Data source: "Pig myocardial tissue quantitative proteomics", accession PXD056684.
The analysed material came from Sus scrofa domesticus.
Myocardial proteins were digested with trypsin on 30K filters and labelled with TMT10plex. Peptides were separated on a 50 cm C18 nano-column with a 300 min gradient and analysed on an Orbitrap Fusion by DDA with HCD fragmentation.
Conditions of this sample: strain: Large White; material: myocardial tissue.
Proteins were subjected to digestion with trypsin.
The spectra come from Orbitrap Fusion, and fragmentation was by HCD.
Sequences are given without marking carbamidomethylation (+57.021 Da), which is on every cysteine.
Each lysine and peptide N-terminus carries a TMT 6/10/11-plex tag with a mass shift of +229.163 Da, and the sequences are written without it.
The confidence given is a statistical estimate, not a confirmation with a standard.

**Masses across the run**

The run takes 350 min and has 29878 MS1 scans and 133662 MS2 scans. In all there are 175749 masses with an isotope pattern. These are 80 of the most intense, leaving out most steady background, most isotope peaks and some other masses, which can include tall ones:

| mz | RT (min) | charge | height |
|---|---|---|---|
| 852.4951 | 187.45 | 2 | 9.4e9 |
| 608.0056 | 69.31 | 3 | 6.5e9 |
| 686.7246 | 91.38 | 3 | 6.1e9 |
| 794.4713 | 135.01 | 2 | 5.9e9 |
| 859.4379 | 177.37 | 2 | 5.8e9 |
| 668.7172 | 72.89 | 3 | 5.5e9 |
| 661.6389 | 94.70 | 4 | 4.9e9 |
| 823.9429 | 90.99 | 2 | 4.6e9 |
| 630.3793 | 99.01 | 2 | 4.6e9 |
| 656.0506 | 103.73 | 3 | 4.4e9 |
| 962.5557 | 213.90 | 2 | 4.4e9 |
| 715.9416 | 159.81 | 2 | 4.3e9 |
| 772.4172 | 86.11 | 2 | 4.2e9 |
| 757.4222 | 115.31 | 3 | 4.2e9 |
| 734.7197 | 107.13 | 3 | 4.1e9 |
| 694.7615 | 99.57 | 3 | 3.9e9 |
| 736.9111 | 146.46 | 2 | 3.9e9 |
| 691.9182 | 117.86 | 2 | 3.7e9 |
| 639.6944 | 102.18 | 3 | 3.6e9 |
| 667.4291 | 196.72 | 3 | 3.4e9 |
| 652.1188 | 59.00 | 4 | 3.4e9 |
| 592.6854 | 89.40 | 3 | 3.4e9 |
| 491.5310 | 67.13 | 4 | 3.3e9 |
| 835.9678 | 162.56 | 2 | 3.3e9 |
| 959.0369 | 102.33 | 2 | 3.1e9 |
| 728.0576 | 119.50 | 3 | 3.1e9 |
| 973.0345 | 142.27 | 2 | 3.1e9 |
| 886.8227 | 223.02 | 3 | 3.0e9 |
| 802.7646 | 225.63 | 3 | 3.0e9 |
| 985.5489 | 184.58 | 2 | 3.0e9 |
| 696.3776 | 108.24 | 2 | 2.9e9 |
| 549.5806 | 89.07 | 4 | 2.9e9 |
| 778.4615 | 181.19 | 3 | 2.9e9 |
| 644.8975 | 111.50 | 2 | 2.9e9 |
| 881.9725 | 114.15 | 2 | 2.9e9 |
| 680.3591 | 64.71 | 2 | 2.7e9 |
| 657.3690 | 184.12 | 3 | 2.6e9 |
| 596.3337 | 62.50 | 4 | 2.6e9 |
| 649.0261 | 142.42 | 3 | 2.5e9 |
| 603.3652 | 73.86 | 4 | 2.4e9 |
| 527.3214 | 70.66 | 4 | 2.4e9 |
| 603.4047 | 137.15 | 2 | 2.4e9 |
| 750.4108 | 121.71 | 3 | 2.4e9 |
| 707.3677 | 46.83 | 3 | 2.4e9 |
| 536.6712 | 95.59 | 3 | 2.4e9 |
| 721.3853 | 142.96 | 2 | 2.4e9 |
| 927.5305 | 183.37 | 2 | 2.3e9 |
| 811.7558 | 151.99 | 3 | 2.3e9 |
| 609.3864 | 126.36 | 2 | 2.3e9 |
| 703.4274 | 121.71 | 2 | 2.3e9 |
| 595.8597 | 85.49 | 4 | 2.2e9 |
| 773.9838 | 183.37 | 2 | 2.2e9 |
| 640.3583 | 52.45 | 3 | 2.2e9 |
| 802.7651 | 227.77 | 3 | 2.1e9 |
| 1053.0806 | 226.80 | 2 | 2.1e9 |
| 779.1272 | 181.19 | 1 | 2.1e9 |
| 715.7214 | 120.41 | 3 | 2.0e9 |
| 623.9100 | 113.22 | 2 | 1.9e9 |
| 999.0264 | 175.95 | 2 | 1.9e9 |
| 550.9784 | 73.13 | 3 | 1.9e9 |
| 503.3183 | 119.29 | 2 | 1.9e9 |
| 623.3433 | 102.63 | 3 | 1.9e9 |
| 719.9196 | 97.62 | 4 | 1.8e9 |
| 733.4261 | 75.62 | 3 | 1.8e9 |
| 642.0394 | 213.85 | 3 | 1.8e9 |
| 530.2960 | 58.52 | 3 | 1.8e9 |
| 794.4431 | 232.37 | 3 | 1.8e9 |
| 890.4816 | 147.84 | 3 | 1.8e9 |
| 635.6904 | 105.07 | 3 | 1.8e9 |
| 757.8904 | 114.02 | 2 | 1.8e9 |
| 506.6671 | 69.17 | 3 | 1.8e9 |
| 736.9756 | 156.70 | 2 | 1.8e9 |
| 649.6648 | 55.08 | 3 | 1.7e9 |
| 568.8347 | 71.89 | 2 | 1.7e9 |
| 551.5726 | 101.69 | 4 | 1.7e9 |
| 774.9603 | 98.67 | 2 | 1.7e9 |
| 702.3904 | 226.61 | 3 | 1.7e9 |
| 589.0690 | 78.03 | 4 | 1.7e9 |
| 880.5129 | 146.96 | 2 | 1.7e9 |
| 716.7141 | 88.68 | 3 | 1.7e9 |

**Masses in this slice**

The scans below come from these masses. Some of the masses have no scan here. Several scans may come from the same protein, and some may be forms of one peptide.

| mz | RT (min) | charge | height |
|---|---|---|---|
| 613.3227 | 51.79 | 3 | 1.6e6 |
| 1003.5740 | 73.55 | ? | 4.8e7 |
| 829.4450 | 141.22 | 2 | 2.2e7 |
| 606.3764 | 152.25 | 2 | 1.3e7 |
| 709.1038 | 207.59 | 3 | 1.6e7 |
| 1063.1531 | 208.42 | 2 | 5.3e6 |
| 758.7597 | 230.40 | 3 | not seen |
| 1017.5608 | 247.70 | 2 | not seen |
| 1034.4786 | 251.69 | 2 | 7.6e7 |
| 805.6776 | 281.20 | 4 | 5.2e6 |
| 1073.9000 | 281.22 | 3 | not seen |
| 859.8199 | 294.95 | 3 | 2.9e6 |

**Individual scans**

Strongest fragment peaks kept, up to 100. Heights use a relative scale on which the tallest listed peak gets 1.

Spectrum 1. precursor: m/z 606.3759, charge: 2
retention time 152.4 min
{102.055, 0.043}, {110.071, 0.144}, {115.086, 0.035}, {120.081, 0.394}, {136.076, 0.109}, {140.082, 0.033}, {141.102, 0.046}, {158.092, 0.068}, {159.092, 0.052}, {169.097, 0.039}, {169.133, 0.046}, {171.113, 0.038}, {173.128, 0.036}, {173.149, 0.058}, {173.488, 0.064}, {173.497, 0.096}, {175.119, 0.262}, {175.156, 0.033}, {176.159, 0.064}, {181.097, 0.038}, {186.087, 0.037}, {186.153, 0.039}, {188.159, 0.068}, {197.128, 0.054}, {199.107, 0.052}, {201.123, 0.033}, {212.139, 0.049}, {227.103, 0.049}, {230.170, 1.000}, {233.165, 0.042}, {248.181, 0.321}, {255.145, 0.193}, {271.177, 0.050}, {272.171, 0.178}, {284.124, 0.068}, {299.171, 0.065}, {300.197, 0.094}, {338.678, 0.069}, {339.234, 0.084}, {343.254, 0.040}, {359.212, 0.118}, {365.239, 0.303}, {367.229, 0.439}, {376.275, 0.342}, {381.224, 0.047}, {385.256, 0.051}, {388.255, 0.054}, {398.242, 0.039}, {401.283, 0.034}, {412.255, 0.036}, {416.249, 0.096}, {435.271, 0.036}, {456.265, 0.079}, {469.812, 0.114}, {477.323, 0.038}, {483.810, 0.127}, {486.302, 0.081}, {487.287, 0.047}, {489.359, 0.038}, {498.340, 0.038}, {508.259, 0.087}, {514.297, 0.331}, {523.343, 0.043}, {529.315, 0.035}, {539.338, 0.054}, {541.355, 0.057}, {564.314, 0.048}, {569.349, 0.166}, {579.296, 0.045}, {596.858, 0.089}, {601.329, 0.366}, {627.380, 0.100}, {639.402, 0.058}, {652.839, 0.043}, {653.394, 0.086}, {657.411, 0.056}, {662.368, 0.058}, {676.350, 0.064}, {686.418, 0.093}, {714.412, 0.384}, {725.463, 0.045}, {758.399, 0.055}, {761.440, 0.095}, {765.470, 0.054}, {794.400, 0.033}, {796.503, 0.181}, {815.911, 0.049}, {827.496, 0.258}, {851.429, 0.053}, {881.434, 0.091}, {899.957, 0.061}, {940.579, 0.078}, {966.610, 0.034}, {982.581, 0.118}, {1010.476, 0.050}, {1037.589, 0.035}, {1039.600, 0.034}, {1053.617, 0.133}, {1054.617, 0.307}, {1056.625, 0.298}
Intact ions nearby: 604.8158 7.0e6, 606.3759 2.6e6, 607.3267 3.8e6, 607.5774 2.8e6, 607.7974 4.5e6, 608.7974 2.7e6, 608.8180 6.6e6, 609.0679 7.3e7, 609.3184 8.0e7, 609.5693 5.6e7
Peak labels:
- 158.092: y1-17
- 159.092: W immonium
- 175.119: y1
- 230.170: whole tag
- 255.145: y2-17
- 272.171: y2
- 299.171: int(ANI)
- 385.256: y3
- 388.255: a1
- 412.255: int(ANII)
- 416.249: b1
- 487.287: b2
- 498.340: y4
- 601.329: b3
- 686.418: a4
- 714.412: b4
- 725.463: y6
- 796.503: y7
- 827.496: b5
- 940.579: b6
Peptide call: WANIILPR (99%)

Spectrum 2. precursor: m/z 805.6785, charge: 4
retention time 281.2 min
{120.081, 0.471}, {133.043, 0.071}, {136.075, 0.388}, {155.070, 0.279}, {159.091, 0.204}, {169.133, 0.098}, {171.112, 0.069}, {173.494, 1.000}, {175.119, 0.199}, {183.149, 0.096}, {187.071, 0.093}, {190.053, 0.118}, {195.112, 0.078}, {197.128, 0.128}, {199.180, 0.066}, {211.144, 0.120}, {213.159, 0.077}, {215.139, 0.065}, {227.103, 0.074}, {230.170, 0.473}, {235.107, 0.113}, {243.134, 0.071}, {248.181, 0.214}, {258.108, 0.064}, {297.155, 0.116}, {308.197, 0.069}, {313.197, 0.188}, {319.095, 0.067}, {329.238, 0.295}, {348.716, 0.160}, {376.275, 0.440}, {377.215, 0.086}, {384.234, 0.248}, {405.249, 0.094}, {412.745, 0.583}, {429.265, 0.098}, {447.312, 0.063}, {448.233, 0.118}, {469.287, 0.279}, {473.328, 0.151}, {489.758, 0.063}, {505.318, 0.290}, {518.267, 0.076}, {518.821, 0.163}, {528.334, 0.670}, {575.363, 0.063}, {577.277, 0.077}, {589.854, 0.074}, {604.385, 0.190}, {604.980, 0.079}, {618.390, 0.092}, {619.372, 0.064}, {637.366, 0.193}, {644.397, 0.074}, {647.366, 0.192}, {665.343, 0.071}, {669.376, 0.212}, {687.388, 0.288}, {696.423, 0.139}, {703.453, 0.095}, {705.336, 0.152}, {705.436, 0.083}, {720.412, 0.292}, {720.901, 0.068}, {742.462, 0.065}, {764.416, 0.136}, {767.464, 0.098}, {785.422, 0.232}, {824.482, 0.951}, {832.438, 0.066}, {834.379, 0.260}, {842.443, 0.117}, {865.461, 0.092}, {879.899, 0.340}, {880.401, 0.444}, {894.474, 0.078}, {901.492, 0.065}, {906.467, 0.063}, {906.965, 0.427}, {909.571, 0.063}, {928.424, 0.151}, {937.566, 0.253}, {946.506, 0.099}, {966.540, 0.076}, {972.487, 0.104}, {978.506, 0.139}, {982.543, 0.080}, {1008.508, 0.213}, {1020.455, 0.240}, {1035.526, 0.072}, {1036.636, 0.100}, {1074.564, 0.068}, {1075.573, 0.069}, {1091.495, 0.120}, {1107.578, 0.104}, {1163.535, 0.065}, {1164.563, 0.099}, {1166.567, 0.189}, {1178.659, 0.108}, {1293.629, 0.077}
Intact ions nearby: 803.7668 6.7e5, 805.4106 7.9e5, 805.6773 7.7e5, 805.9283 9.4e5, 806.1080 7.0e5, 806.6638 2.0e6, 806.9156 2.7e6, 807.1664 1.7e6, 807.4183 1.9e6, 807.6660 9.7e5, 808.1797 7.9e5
Peak labels:
- 133.043: C(cam) immonium
- 159.091: W immonium
- 175.119: y1
- 230.170: whole tag
- 297.155: int(PAAG)
- 308.197: int(PPL)
- 405.249: int(PPPL)
- 429.265: b3
- 448.233: y3
- 528.334: b4
- 577.277: y4
- 696.423: b6
- 705.336: y5
- 767.464: b7
- 824.482: b8
- 834.379: y6
- 879.899: y14(2+)
- 880.401: y14(2+) M+1
- 909.571: a9
- 928.424: y15(2+)
- 937.566: b9
- 1020.455: y7
- 1036.636: b10
- 1091.495: y8
Peptide call: AAGVPAAGLVLITPPPLCEAAWEQECLR picked at isotope +1 (99%)

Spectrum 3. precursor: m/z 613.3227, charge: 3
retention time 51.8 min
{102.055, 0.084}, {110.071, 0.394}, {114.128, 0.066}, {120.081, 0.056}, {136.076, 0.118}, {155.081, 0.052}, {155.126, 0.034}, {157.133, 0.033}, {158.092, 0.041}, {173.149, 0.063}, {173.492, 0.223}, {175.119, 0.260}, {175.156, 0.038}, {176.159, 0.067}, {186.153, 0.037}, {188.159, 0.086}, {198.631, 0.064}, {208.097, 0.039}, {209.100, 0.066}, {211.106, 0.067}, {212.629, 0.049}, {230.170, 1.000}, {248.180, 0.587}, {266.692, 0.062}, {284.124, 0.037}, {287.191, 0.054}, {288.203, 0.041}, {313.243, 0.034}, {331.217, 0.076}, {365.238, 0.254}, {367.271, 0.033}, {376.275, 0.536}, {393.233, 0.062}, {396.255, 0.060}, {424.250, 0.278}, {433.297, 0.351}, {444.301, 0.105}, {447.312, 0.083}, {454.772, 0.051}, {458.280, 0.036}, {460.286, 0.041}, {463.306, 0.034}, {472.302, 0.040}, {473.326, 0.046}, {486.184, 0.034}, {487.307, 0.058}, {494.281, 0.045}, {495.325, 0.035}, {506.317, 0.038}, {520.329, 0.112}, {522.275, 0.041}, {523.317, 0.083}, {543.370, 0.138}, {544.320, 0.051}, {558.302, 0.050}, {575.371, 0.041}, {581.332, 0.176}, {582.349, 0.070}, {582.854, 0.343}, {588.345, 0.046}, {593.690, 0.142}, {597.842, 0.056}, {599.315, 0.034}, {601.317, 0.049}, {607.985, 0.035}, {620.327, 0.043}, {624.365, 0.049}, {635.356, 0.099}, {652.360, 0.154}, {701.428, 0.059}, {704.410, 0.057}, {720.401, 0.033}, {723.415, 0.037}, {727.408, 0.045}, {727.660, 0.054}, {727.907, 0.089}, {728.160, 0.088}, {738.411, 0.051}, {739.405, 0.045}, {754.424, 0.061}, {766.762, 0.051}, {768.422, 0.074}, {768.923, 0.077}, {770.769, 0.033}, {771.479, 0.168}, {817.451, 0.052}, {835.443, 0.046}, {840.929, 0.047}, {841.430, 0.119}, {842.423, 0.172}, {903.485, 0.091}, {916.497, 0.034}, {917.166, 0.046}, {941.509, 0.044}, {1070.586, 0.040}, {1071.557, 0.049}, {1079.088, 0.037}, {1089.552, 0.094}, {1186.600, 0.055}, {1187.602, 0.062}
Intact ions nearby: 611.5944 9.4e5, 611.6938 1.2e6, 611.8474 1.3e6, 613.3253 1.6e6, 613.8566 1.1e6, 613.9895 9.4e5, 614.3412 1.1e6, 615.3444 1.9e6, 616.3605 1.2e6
Peak labels:
- 102.055: E immonium
- 110.071: H immonium
- 158.092: y1-17
- 175.119: y1
- 212.629: b2(2+)
- 230.170: whole tag
- 287.191: b1
- 288.203: y2
- 396.255: a2
- 424.250: b2
- 460.286: y4
- 495.325: a3
- 523.317: b3
- 588.345: y5
- 624.365: a4
- 652.360: b4
- 701.428: y6
- 903.485: y8
- 1089.552: y10
- 1186.600: y11
- 1187.602: y11 M+1
Peptide call: GHVEPGESDLQTALR (99%)

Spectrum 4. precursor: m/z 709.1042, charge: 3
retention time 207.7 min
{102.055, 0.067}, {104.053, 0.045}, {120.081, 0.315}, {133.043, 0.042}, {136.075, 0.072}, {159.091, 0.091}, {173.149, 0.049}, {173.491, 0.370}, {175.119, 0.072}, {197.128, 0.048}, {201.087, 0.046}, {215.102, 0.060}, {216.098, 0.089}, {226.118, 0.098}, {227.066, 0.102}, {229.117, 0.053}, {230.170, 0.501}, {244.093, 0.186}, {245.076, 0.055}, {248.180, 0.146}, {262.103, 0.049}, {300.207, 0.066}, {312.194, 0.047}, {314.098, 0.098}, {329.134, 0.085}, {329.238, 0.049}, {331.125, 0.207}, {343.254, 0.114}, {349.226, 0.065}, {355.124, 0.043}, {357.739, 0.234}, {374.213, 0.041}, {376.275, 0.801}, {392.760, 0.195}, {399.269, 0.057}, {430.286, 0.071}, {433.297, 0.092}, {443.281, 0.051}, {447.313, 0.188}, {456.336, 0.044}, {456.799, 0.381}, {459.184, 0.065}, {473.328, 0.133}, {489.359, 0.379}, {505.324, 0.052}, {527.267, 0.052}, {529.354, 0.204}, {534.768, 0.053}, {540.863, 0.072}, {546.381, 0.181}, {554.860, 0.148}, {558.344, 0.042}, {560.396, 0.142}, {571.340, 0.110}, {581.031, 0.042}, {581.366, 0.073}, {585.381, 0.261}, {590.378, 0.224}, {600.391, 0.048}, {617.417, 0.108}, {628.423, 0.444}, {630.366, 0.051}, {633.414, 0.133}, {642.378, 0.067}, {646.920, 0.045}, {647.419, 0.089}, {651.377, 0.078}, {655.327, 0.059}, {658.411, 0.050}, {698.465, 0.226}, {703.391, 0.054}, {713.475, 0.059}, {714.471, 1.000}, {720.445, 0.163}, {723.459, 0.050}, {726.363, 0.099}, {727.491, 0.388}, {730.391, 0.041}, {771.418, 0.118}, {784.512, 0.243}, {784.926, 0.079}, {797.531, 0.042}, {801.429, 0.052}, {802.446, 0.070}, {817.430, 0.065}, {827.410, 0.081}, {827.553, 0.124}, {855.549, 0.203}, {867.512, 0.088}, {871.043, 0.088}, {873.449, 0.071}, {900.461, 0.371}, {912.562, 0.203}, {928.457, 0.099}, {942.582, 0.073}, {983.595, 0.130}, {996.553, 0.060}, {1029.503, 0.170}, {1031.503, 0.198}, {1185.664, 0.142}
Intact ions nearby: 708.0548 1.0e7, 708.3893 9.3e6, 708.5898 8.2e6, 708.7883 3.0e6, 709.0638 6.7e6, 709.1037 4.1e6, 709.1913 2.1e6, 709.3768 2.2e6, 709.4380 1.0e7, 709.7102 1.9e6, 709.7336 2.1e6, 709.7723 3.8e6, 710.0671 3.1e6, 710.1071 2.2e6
Peak labels:
- 216.098: int(GAS)
- 230.170: whole tag
- 329.238: b1
- 331.125: int(SQD)
- 349.226: y4-17(2+)
- 357.739: y4(2+)
- 376.275: y1
- 430.286: b2
- 489.359: y2
- 529.354: b3
- 600.391: y3-17
- 617.417: y3
- 628.423: b4
- 714.471: y4
- 727.491: b5
- 784.512: b6
- 827.553: y5
- 855.549: b7
- 942.582: b8
- 1185.664: b10
Peptide call: VTVVVGASQDIIPQLK (99%)
Probable co-eluting peptide: IIEIVDAITTTAQSHQR, 3+, precursor 709.06. Ions: y1 175.119, b2 456.336, y4 527.267, b3 585.381, y5 655.327, b4 698.465, y6 726.363, b5 797.531, y7 827.410, b6 912.562, y8 928.457, b7 983.595, y9 1029.503

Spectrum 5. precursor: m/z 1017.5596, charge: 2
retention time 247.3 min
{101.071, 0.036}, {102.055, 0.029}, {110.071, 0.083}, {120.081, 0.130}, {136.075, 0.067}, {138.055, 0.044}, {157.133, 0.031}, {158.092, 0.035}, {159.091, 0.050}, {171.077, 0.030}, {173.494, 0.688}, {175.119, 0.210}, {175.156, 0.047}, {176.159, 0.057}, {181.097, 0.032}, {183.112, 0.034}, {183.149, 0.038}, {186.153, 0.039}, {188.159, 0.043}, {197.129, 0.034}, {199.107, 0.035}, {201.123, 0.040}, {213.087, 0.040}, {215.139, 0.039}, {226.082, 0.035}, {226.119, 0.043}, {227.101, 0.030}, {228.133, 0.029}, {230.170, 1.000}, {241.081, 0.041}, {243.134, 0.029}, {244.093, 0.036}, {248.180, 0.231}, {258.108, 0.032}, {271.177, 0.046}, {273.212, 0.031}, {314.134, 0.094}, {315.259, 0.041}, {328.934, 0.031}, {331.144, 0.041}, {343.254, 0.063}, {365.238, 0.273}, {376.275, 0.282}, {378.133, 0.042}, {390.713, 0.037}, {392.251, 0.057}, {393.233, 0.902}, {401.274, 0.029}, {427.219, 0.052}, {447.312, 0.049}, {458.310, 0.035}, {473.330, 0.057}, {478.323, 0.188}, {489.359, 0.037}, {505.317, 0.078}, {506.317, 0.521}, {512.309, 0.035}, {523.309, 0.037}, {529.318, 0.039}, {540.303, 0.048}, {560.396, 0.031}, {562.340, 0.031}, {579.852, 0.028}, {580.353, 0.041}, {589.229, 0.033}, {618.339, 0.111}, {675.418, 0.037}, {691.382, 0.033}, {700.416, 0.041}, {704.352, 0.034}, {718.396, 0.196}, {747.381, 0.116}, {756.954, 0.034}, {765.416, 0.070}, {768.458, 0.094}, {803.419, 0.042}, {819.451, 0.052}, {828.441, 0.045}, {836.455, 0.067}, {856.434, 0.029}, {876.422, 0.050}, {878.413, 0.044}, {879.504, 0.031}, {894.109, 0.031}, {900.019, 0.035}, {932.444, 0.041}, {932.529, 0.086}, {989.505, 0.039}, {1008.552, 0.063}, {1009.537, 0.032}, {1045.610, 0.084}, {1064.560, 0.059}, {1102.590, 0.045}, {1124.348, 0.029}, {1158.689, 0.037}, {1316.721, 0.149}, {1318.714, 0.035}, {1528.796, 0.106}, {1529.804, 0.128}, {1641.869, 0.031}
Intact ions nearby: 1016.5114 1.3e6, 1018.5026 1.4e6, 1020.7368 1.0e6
Peak labels:
- 102.055: E immonium
- 136.075: Y immonium
- 158.092: y1-17
- 175.119: y1
- 230.170: whole tag
- 271.177: y2-17
- 314.134: int(PDT)
- 331.144: int(CGL)
- 365.238: a1
- 393.233: b1
- 427.219: int(LPDT)
- 458.310: y4
- 478.323: a2
- 506.317: b2
- 540.303: int(PDTLL)
- 618.339: y5
- 718.396: b4
- 747.381: y6
- 819.451: b5
- 876.422: y7
- 932.529: b6
- 989.505: y8
- 1008.552: p-18(2+)
- 1045.610: b7
- 1102.590: y9
- 1158.689: b8
- 1316.721: y11
- 1528.796: y13
- 1529.804: y13 M+1
- 1641.869: y14
Peptide call: YLPDTLLLEECGLLR (99%)

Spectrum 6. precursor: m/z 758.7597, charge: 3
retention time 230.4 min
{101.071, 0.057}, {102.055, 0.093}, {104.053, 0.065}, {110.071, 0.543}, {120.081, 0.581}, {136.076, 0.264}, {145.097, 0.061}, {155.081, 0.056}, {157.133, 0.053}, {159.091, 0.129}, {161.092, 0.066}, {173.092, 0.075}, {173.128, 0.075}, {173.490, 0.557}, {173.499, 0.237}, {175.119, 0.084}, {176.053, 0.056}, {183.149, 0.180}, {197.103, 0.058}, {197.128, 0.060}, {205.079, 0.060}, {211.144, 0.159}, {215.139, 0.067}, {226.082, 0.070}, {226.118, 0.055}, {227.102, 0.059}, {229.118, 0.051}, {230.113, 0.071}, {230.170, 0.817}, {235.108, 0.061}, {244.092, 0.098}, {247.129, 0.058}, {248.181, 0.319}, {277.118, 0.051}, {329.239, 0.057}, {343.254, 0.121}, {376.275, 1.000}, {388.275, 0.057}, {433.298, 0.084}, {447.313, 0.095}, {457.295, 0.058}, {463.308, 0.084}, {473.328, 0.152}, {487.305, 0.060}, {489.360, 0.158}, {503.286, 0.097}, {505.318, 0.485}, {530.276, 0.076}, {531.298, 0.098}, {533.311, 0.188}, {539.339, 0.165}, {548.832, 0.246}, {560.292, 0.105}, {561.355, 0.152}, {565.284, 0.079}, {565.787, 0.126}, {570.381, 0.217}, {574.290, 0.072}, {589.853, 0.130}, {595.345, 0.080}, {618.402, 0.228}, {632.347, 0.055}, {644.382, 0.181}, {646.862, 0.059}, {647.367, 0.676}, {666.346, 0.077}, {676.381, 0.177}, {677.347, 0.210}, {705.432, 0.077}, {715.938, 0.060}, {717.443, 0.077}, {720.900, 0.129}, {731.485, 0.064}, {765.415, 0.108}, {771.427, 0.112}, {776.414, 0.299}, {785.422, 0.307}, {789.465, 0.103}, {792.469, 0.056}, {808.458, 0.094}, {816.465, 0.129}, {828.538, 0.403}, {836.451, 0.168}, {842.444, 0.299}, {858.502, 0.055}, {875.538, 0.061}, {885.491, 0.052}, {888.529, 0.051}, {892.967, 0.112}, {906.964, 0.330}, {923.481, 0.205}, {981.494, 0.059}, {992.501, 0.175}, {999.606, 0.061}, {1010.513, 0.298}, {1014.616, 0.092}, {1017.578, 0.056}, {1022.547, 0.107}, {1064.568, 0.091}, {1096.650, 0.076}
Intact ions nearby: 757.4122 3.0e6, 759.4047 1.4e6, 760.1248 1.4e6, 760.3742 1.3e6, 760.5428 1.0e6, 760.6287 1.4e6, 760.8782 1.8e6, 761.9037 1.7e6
Peak labels:
- 102.055: E immonium
- 110.071: H immonium
- 120.081: F immonium
- 159.091: W immonium
- 230.170: whole tag
- 376.275: y1
- 487.305: y2-18
- 505.318: y2
- 530.276: b3
- 565.284: b8-18(2+)
- 574.290: b8(2+)
- 618.402: y3
- 677.347: b4
- 731.485: y4
- 776.414: b5
- 828.538: y5
- 923.481: b6
- 992.501: b7-18
- 1010.513: b7
- 1014.616: y6
Peptide call: GNEFVFSHLWPLIEK (99%)

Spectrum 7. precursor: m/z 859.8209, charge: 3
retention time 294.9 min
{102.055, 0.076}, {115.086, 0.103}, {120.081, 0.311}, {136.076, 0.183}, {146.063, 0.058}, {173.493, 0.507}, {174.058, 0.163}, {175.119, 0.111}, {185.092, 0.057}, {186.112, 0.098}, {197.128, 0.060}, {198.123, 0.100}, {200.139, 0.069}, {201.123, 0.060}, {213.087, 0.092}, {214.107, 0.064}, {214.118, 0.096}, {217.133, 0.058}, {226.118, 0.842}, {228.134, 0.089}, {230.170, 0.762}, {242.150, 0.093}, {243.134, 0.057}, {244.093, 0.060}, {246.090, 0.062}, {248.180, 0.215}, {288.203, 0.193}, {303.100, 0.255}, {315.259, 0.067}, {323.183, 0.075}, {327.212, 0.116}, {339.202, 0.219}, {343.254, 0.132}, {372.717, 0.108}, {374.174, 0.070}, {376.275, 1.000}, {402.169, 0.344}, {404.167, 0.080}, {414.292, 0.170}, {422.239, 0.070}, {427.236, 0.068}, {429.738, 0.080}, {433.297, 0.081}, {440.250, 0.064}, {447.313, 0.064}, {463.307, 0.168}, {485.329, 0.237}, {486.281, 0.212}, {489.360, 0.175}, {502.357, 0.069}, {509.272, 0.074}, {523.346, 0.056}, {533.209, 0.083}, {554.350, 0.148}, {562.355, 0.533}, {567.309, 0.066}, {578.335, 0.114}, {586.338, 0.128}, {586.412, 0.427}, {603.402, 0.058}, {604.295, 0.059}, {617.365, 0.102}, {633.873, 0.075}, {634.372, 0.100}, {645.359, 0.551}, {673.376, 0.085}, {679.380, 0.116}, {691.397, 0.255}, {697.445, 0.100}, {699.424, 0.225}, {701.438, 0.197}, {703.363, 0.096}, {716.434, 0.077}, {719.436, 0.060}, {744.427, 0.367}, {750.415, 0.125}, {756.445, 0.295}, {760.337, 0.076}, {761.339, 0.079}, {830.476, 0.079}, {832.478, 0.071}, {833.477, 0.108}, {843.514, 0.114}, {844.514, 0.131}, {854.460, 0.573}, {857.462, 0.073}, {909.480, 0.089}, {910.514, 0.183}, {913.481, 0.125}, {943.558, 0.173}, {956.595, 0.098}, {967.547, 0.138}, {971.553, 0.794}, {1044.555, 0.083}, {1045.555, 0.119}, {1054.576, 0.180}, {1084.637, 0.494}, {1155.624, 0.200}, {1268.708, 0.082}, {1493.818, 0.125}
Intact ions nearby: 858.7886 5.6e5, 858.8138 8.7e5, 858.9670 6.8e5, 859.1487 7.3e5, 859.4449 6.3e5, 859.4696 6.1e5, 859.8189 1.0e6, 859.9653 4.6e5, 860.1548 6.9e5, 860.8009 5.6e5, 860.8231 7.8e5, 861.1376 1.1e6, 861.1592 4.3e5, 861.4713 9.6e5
Peak labels:
- 102.055: E immonium
- 136.076: Y immonium
- 230.170: whole tag
- 315.259: a1
- 339.202: int(IPQ)
- 343.254: b1
- 376.275: y1
- 414.292: b2
- 440.250: int(PQIT)
- 485.329: b3
- 562.355: y2
- 617.365: a4
- 645.359: b4
- 691.397: y3
- 716.434: a5
- 744.427: b5
- 854.460: y4
- 943.558: a7
- 967.547: y5
- 971.553: b7
- 1054.576: y6
- 1084.637: b8
- 1155.624: y7
- 1268.708: y8
- 1493.818: y10
Peptide call: LAACVNLIPQITSIYEWK (99%)

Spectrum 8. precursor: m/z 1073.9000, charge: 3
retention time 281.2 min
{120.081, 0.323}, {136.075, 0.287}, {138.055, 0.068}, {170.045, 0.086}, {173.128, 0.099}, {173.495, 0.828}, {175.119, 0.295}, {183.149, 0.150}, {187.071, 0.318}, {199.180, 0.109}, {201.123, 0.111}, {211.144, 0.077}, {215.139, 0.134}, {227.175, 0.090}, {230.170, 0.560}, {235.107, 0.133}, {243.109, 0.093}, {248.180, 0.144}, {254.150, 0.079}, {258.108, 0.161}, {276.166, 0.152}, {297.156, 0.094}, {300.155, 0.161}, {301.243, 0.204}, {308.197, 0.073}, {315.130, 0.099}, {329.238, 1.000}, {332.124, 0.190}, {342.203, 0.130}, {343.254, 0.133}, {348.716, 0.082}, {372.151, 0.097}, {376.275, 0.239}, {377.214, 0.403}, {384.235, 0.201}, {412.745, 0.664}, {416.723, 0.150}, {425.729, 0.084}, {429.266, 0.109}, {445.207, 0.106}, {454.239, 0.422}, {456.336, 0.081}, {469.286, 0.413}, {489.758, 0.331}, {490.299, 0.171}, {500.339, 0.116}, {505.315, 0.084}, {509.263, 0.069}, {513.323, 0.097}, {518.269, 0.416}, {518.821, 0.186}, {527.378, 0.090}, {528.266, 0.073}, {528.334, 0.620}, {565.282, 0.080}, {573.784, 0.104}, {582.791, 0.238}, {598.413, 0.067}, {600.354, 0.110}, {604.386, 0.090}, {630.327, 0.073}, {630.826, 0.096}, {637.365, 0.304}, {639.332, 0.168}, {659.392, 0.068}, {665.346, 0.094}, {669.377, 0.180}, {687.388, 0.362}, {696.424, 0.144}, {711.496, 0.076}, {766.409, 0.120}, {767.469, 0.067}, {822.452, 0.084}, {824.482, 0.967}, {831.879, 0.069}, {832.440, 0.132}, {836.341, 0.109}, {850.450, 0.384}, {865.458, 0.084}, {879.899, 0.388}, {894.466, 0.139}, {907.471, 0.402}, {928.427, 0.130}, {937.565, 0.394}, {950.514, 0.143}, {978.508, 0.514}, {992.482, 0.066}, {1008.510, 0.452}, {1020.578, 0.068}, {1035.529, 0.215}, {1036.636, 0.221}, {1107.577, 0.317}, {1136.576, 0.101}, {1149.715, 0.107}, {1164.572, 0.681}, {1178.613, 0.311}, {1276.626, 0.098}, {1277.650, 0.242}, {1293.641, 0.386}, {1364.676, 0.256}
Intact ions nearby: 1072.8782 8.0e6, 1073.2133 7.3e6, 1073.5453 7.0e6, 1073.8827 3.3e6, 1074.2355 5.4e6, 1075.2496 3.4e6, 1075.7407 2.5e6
Peak labels:
- 175.119: y1
- 230.170: whole tag
- 429.266: b3
- 500.339: a4
- 528.334: b4
- 696.424: b6
- 824.482: b8
- 879.899: y14(2+)
- 928.427: y15(2+)
- 937.565: b9
- 1036.636: b10
- 1149.715: b11
Peptide call: AAGVPAAGLVLITPPPLCEAAWEQECLR picked at isotope +1 (90%)

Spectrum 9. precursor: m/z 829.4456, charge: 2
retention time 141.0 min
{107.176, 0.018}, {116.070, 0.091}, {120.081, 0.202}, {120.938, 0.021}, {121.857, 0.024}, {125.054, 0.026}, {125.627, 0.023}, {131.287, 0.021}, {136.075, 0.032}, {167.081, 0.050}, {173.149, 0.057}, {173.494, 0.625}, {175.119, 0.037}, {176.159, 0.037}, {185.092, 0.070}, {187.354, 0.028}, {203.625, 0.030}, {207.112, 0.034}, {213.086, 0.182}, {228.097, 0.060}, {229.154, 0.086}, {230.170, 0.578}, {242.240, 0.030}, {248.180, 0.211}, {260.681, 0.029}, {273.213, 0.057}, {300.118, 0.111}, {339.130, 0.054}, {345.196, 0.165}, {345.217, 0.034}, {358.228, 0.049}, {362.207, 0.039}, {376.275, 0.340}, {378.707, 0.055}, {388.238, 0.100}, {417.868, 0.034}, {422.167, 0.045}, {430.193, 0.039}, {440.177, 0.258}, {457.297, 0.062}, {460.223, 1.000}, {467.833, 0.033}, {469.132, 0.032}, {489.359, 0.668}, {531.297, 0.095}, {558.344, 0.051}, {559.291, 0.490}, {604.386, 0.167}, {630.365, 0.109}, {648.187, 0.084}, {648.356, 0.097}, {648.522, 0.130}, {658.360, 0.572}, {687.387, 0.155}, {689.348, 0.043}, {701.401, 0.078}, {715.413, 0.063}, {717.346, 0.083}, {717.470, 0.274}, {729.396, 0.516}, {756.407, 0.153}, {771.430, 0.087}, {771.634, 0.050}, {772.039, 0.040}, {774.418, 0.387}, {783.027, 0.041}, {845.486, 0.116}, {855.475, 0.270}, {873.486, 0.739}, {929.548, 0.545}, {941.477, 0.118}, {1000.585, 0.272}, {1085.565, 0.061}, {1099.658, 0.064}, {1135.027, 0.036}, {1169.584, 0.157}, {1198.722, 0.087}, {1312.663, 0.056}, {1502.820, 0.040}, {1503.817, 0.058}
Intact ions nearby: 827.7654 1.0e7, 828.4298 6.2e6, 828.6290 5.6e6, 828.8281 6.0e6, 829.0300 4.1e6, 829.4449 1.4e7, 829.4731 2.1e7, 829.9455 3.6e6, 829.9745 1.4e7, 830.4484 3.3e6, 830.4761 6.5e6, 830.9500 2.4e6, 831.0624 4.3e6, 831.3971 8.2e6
Peak labels:
- 116.070: y1
- 229.154: y2
- 230.170: whole tag
- 358.228: b1
- 457.297: b2
- 558.344: b3
- 687.387: b4
- 756.407: b5-18
- 774.418: b5
- 845.486: a6
- 855.475: b6-18
- 873.486: b6
- 1085.565: b8
- 1312.663: b11-18
Peptide call: QVTESVPDSGTVLP (99%)
Probable co-eluting peptide: DDVVAPDLDLK, 2+, precursor 829.47. Ions: y1 376.275, b2 460.223, y2 489.359, b3 559.291, y3 604.386, b4 658.360, y4 717.470, b5 729.396, y6 929.548, b7 941.477, y7 1000.585, y8 1099.658, b9 1169.584, y9 1198.722

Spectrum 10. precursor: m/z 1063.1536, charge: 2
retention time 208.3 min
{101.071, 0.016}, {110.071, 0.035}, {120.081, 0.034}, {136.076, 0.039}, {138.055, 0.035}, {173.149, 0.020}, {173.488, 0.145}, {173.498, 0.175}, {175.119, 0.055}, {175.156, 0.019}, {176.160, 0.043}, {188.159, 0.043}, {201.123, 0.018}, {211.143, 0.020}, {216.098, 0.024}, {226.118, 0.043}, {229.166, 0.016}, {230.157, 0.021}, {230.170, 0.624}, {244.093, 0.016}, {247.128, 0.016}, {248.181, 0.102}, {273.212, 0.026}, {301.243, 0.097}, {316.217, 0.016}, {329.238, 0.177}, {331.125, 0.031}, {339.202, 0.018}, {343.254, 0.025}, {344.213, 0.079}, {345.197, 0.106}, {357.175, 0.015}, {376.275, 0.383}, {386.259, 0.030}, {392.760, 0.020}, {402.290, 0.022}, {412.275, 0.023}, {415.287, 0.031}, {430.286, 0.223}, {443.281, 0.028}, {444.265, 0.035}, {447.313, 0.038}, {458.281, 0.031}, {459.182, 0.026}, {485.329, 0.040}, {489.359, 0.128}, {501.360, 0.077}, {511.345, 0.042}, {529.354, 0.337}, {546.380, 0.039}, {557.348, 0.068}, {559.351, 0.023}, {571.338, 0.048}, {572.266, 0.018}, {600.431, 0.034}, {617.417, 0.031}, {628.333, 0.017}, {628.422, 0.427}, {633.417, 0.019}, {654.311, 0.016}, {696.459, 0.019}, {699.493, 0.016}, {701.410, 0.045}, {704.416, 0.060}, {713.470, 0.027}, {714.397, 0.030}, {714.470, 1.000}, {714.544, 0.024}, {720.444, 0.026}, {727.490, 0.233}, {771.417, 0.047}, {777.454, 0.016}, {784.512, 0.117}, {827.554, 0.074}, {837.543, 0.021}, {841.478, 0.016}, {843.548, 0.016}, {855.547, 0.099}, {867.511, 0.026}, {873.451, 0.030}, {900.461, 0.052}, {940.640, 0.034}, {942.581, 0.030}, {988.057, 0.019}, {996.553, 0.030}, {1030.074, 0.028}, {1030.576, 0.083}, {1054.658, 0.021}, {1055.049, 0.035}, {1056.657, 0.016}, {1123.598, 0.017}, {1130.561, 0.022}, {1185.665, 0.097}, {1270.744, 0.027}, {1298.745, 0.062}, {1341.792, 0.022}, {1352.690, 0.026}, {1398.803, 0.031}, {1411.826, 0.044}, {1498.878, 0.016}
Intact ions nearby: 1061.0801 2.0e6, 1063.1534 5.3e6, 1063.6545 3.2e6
Same neutral mass as scan 4, in a different charge state. The peaks in common include scan 4's b7, b8, b10, y1, y2, y3, y4 and y5.
Peak labels:
- 101.071: Q immonium
- 201.123: int(TV)
- 211.143: int(IP)
- 216.098: int(SQ)
- 226.118: int(PQ)
- 230.170: whole tag
- 244.093: int(QD)
- 301.243: a1
- 329.238: b1
- 331.125: int(SQD)
- 339.202: int(IPQ)
- 357.175: int(QDI)
- 376.275: y1
- 402.290: a2
- 412.275: b2-18
- 430.286: b2
- 489.359: y2
- 501.360: a3
- 511.345: b3-18
- 529.354: b3
- 600.431: a4
- 617.417: y3
- 628.422: b4
- 696.459: y4-18
- 699.493: a5
- 714.470: y4
- 727.490: b5
- 784.512: b6
- 827.554: y5
- 837.543: b7-18
- 855.547: b7
- 940.640: y6
- 942.581: b8
- 1185.665: b10
- 1270.744: y9
- 1298.745: b11
- 1341.792: y10
- 1398.803: y11
- 1411.826: b12
Peptide call: VTVVVGASQDIIPQLK (99%)

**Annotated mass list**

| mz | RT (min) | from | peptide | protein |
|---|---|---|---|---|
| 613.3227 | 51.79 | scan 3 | GHVEPGESDLQTALR | NUDT2 |
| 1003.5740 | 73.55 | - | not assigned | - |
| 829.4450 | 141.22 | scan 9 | QVTESVPDSGTVLP | CUTA |
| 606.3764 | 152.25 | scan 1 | WANIILPR | IAH1 |
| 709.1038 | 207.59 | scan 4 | VTVVVGASQDIIPQLK | COMT |
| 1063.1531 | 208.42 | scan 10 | VTVVVGASQDIIPQLK | COMT |
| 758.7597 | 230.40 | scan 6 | GNEFVFSHLWPLIEK | IAH1 |
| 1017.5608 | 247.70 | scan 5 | YLPDTLLLEECGLLR | COMT |
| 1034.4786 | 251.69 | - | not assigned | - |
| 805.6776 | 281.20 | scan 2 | AAGVPAAGLVLITPPPLCEAAWEQECLR picked at isotope +1 | IAH1 |
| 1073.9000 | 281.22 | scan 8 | AAGVPAAGLVLITPPPLCEAAWEQECLR picked at isotope +1 | IAH1 |
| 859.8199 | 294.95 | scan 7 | LAACVNLIPQITSIYEWK | CUTA |

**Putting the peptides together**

- Scans 1, 2, 6 and 8: 3 peptides of Isoamyl acetate-hydrolyzing esterase 1 homolog (IAH1, A0A4X1UDS8). These scans cover residues 67-74, 126-153 and 211-225 of its 255 residues.
- Scans 4, 5 and 10: 2 peptides of Catechol O-methyltransferase (COMT, Q99028). These scans cover residues 77-92 and 112-126 of its 186 residues.
- Scans 7 and 9: 2 peptides of Protein CutA (CUTA, A0A8D0JKC2). These scans cover residues 116-133 and 189-202 of its 202 residues.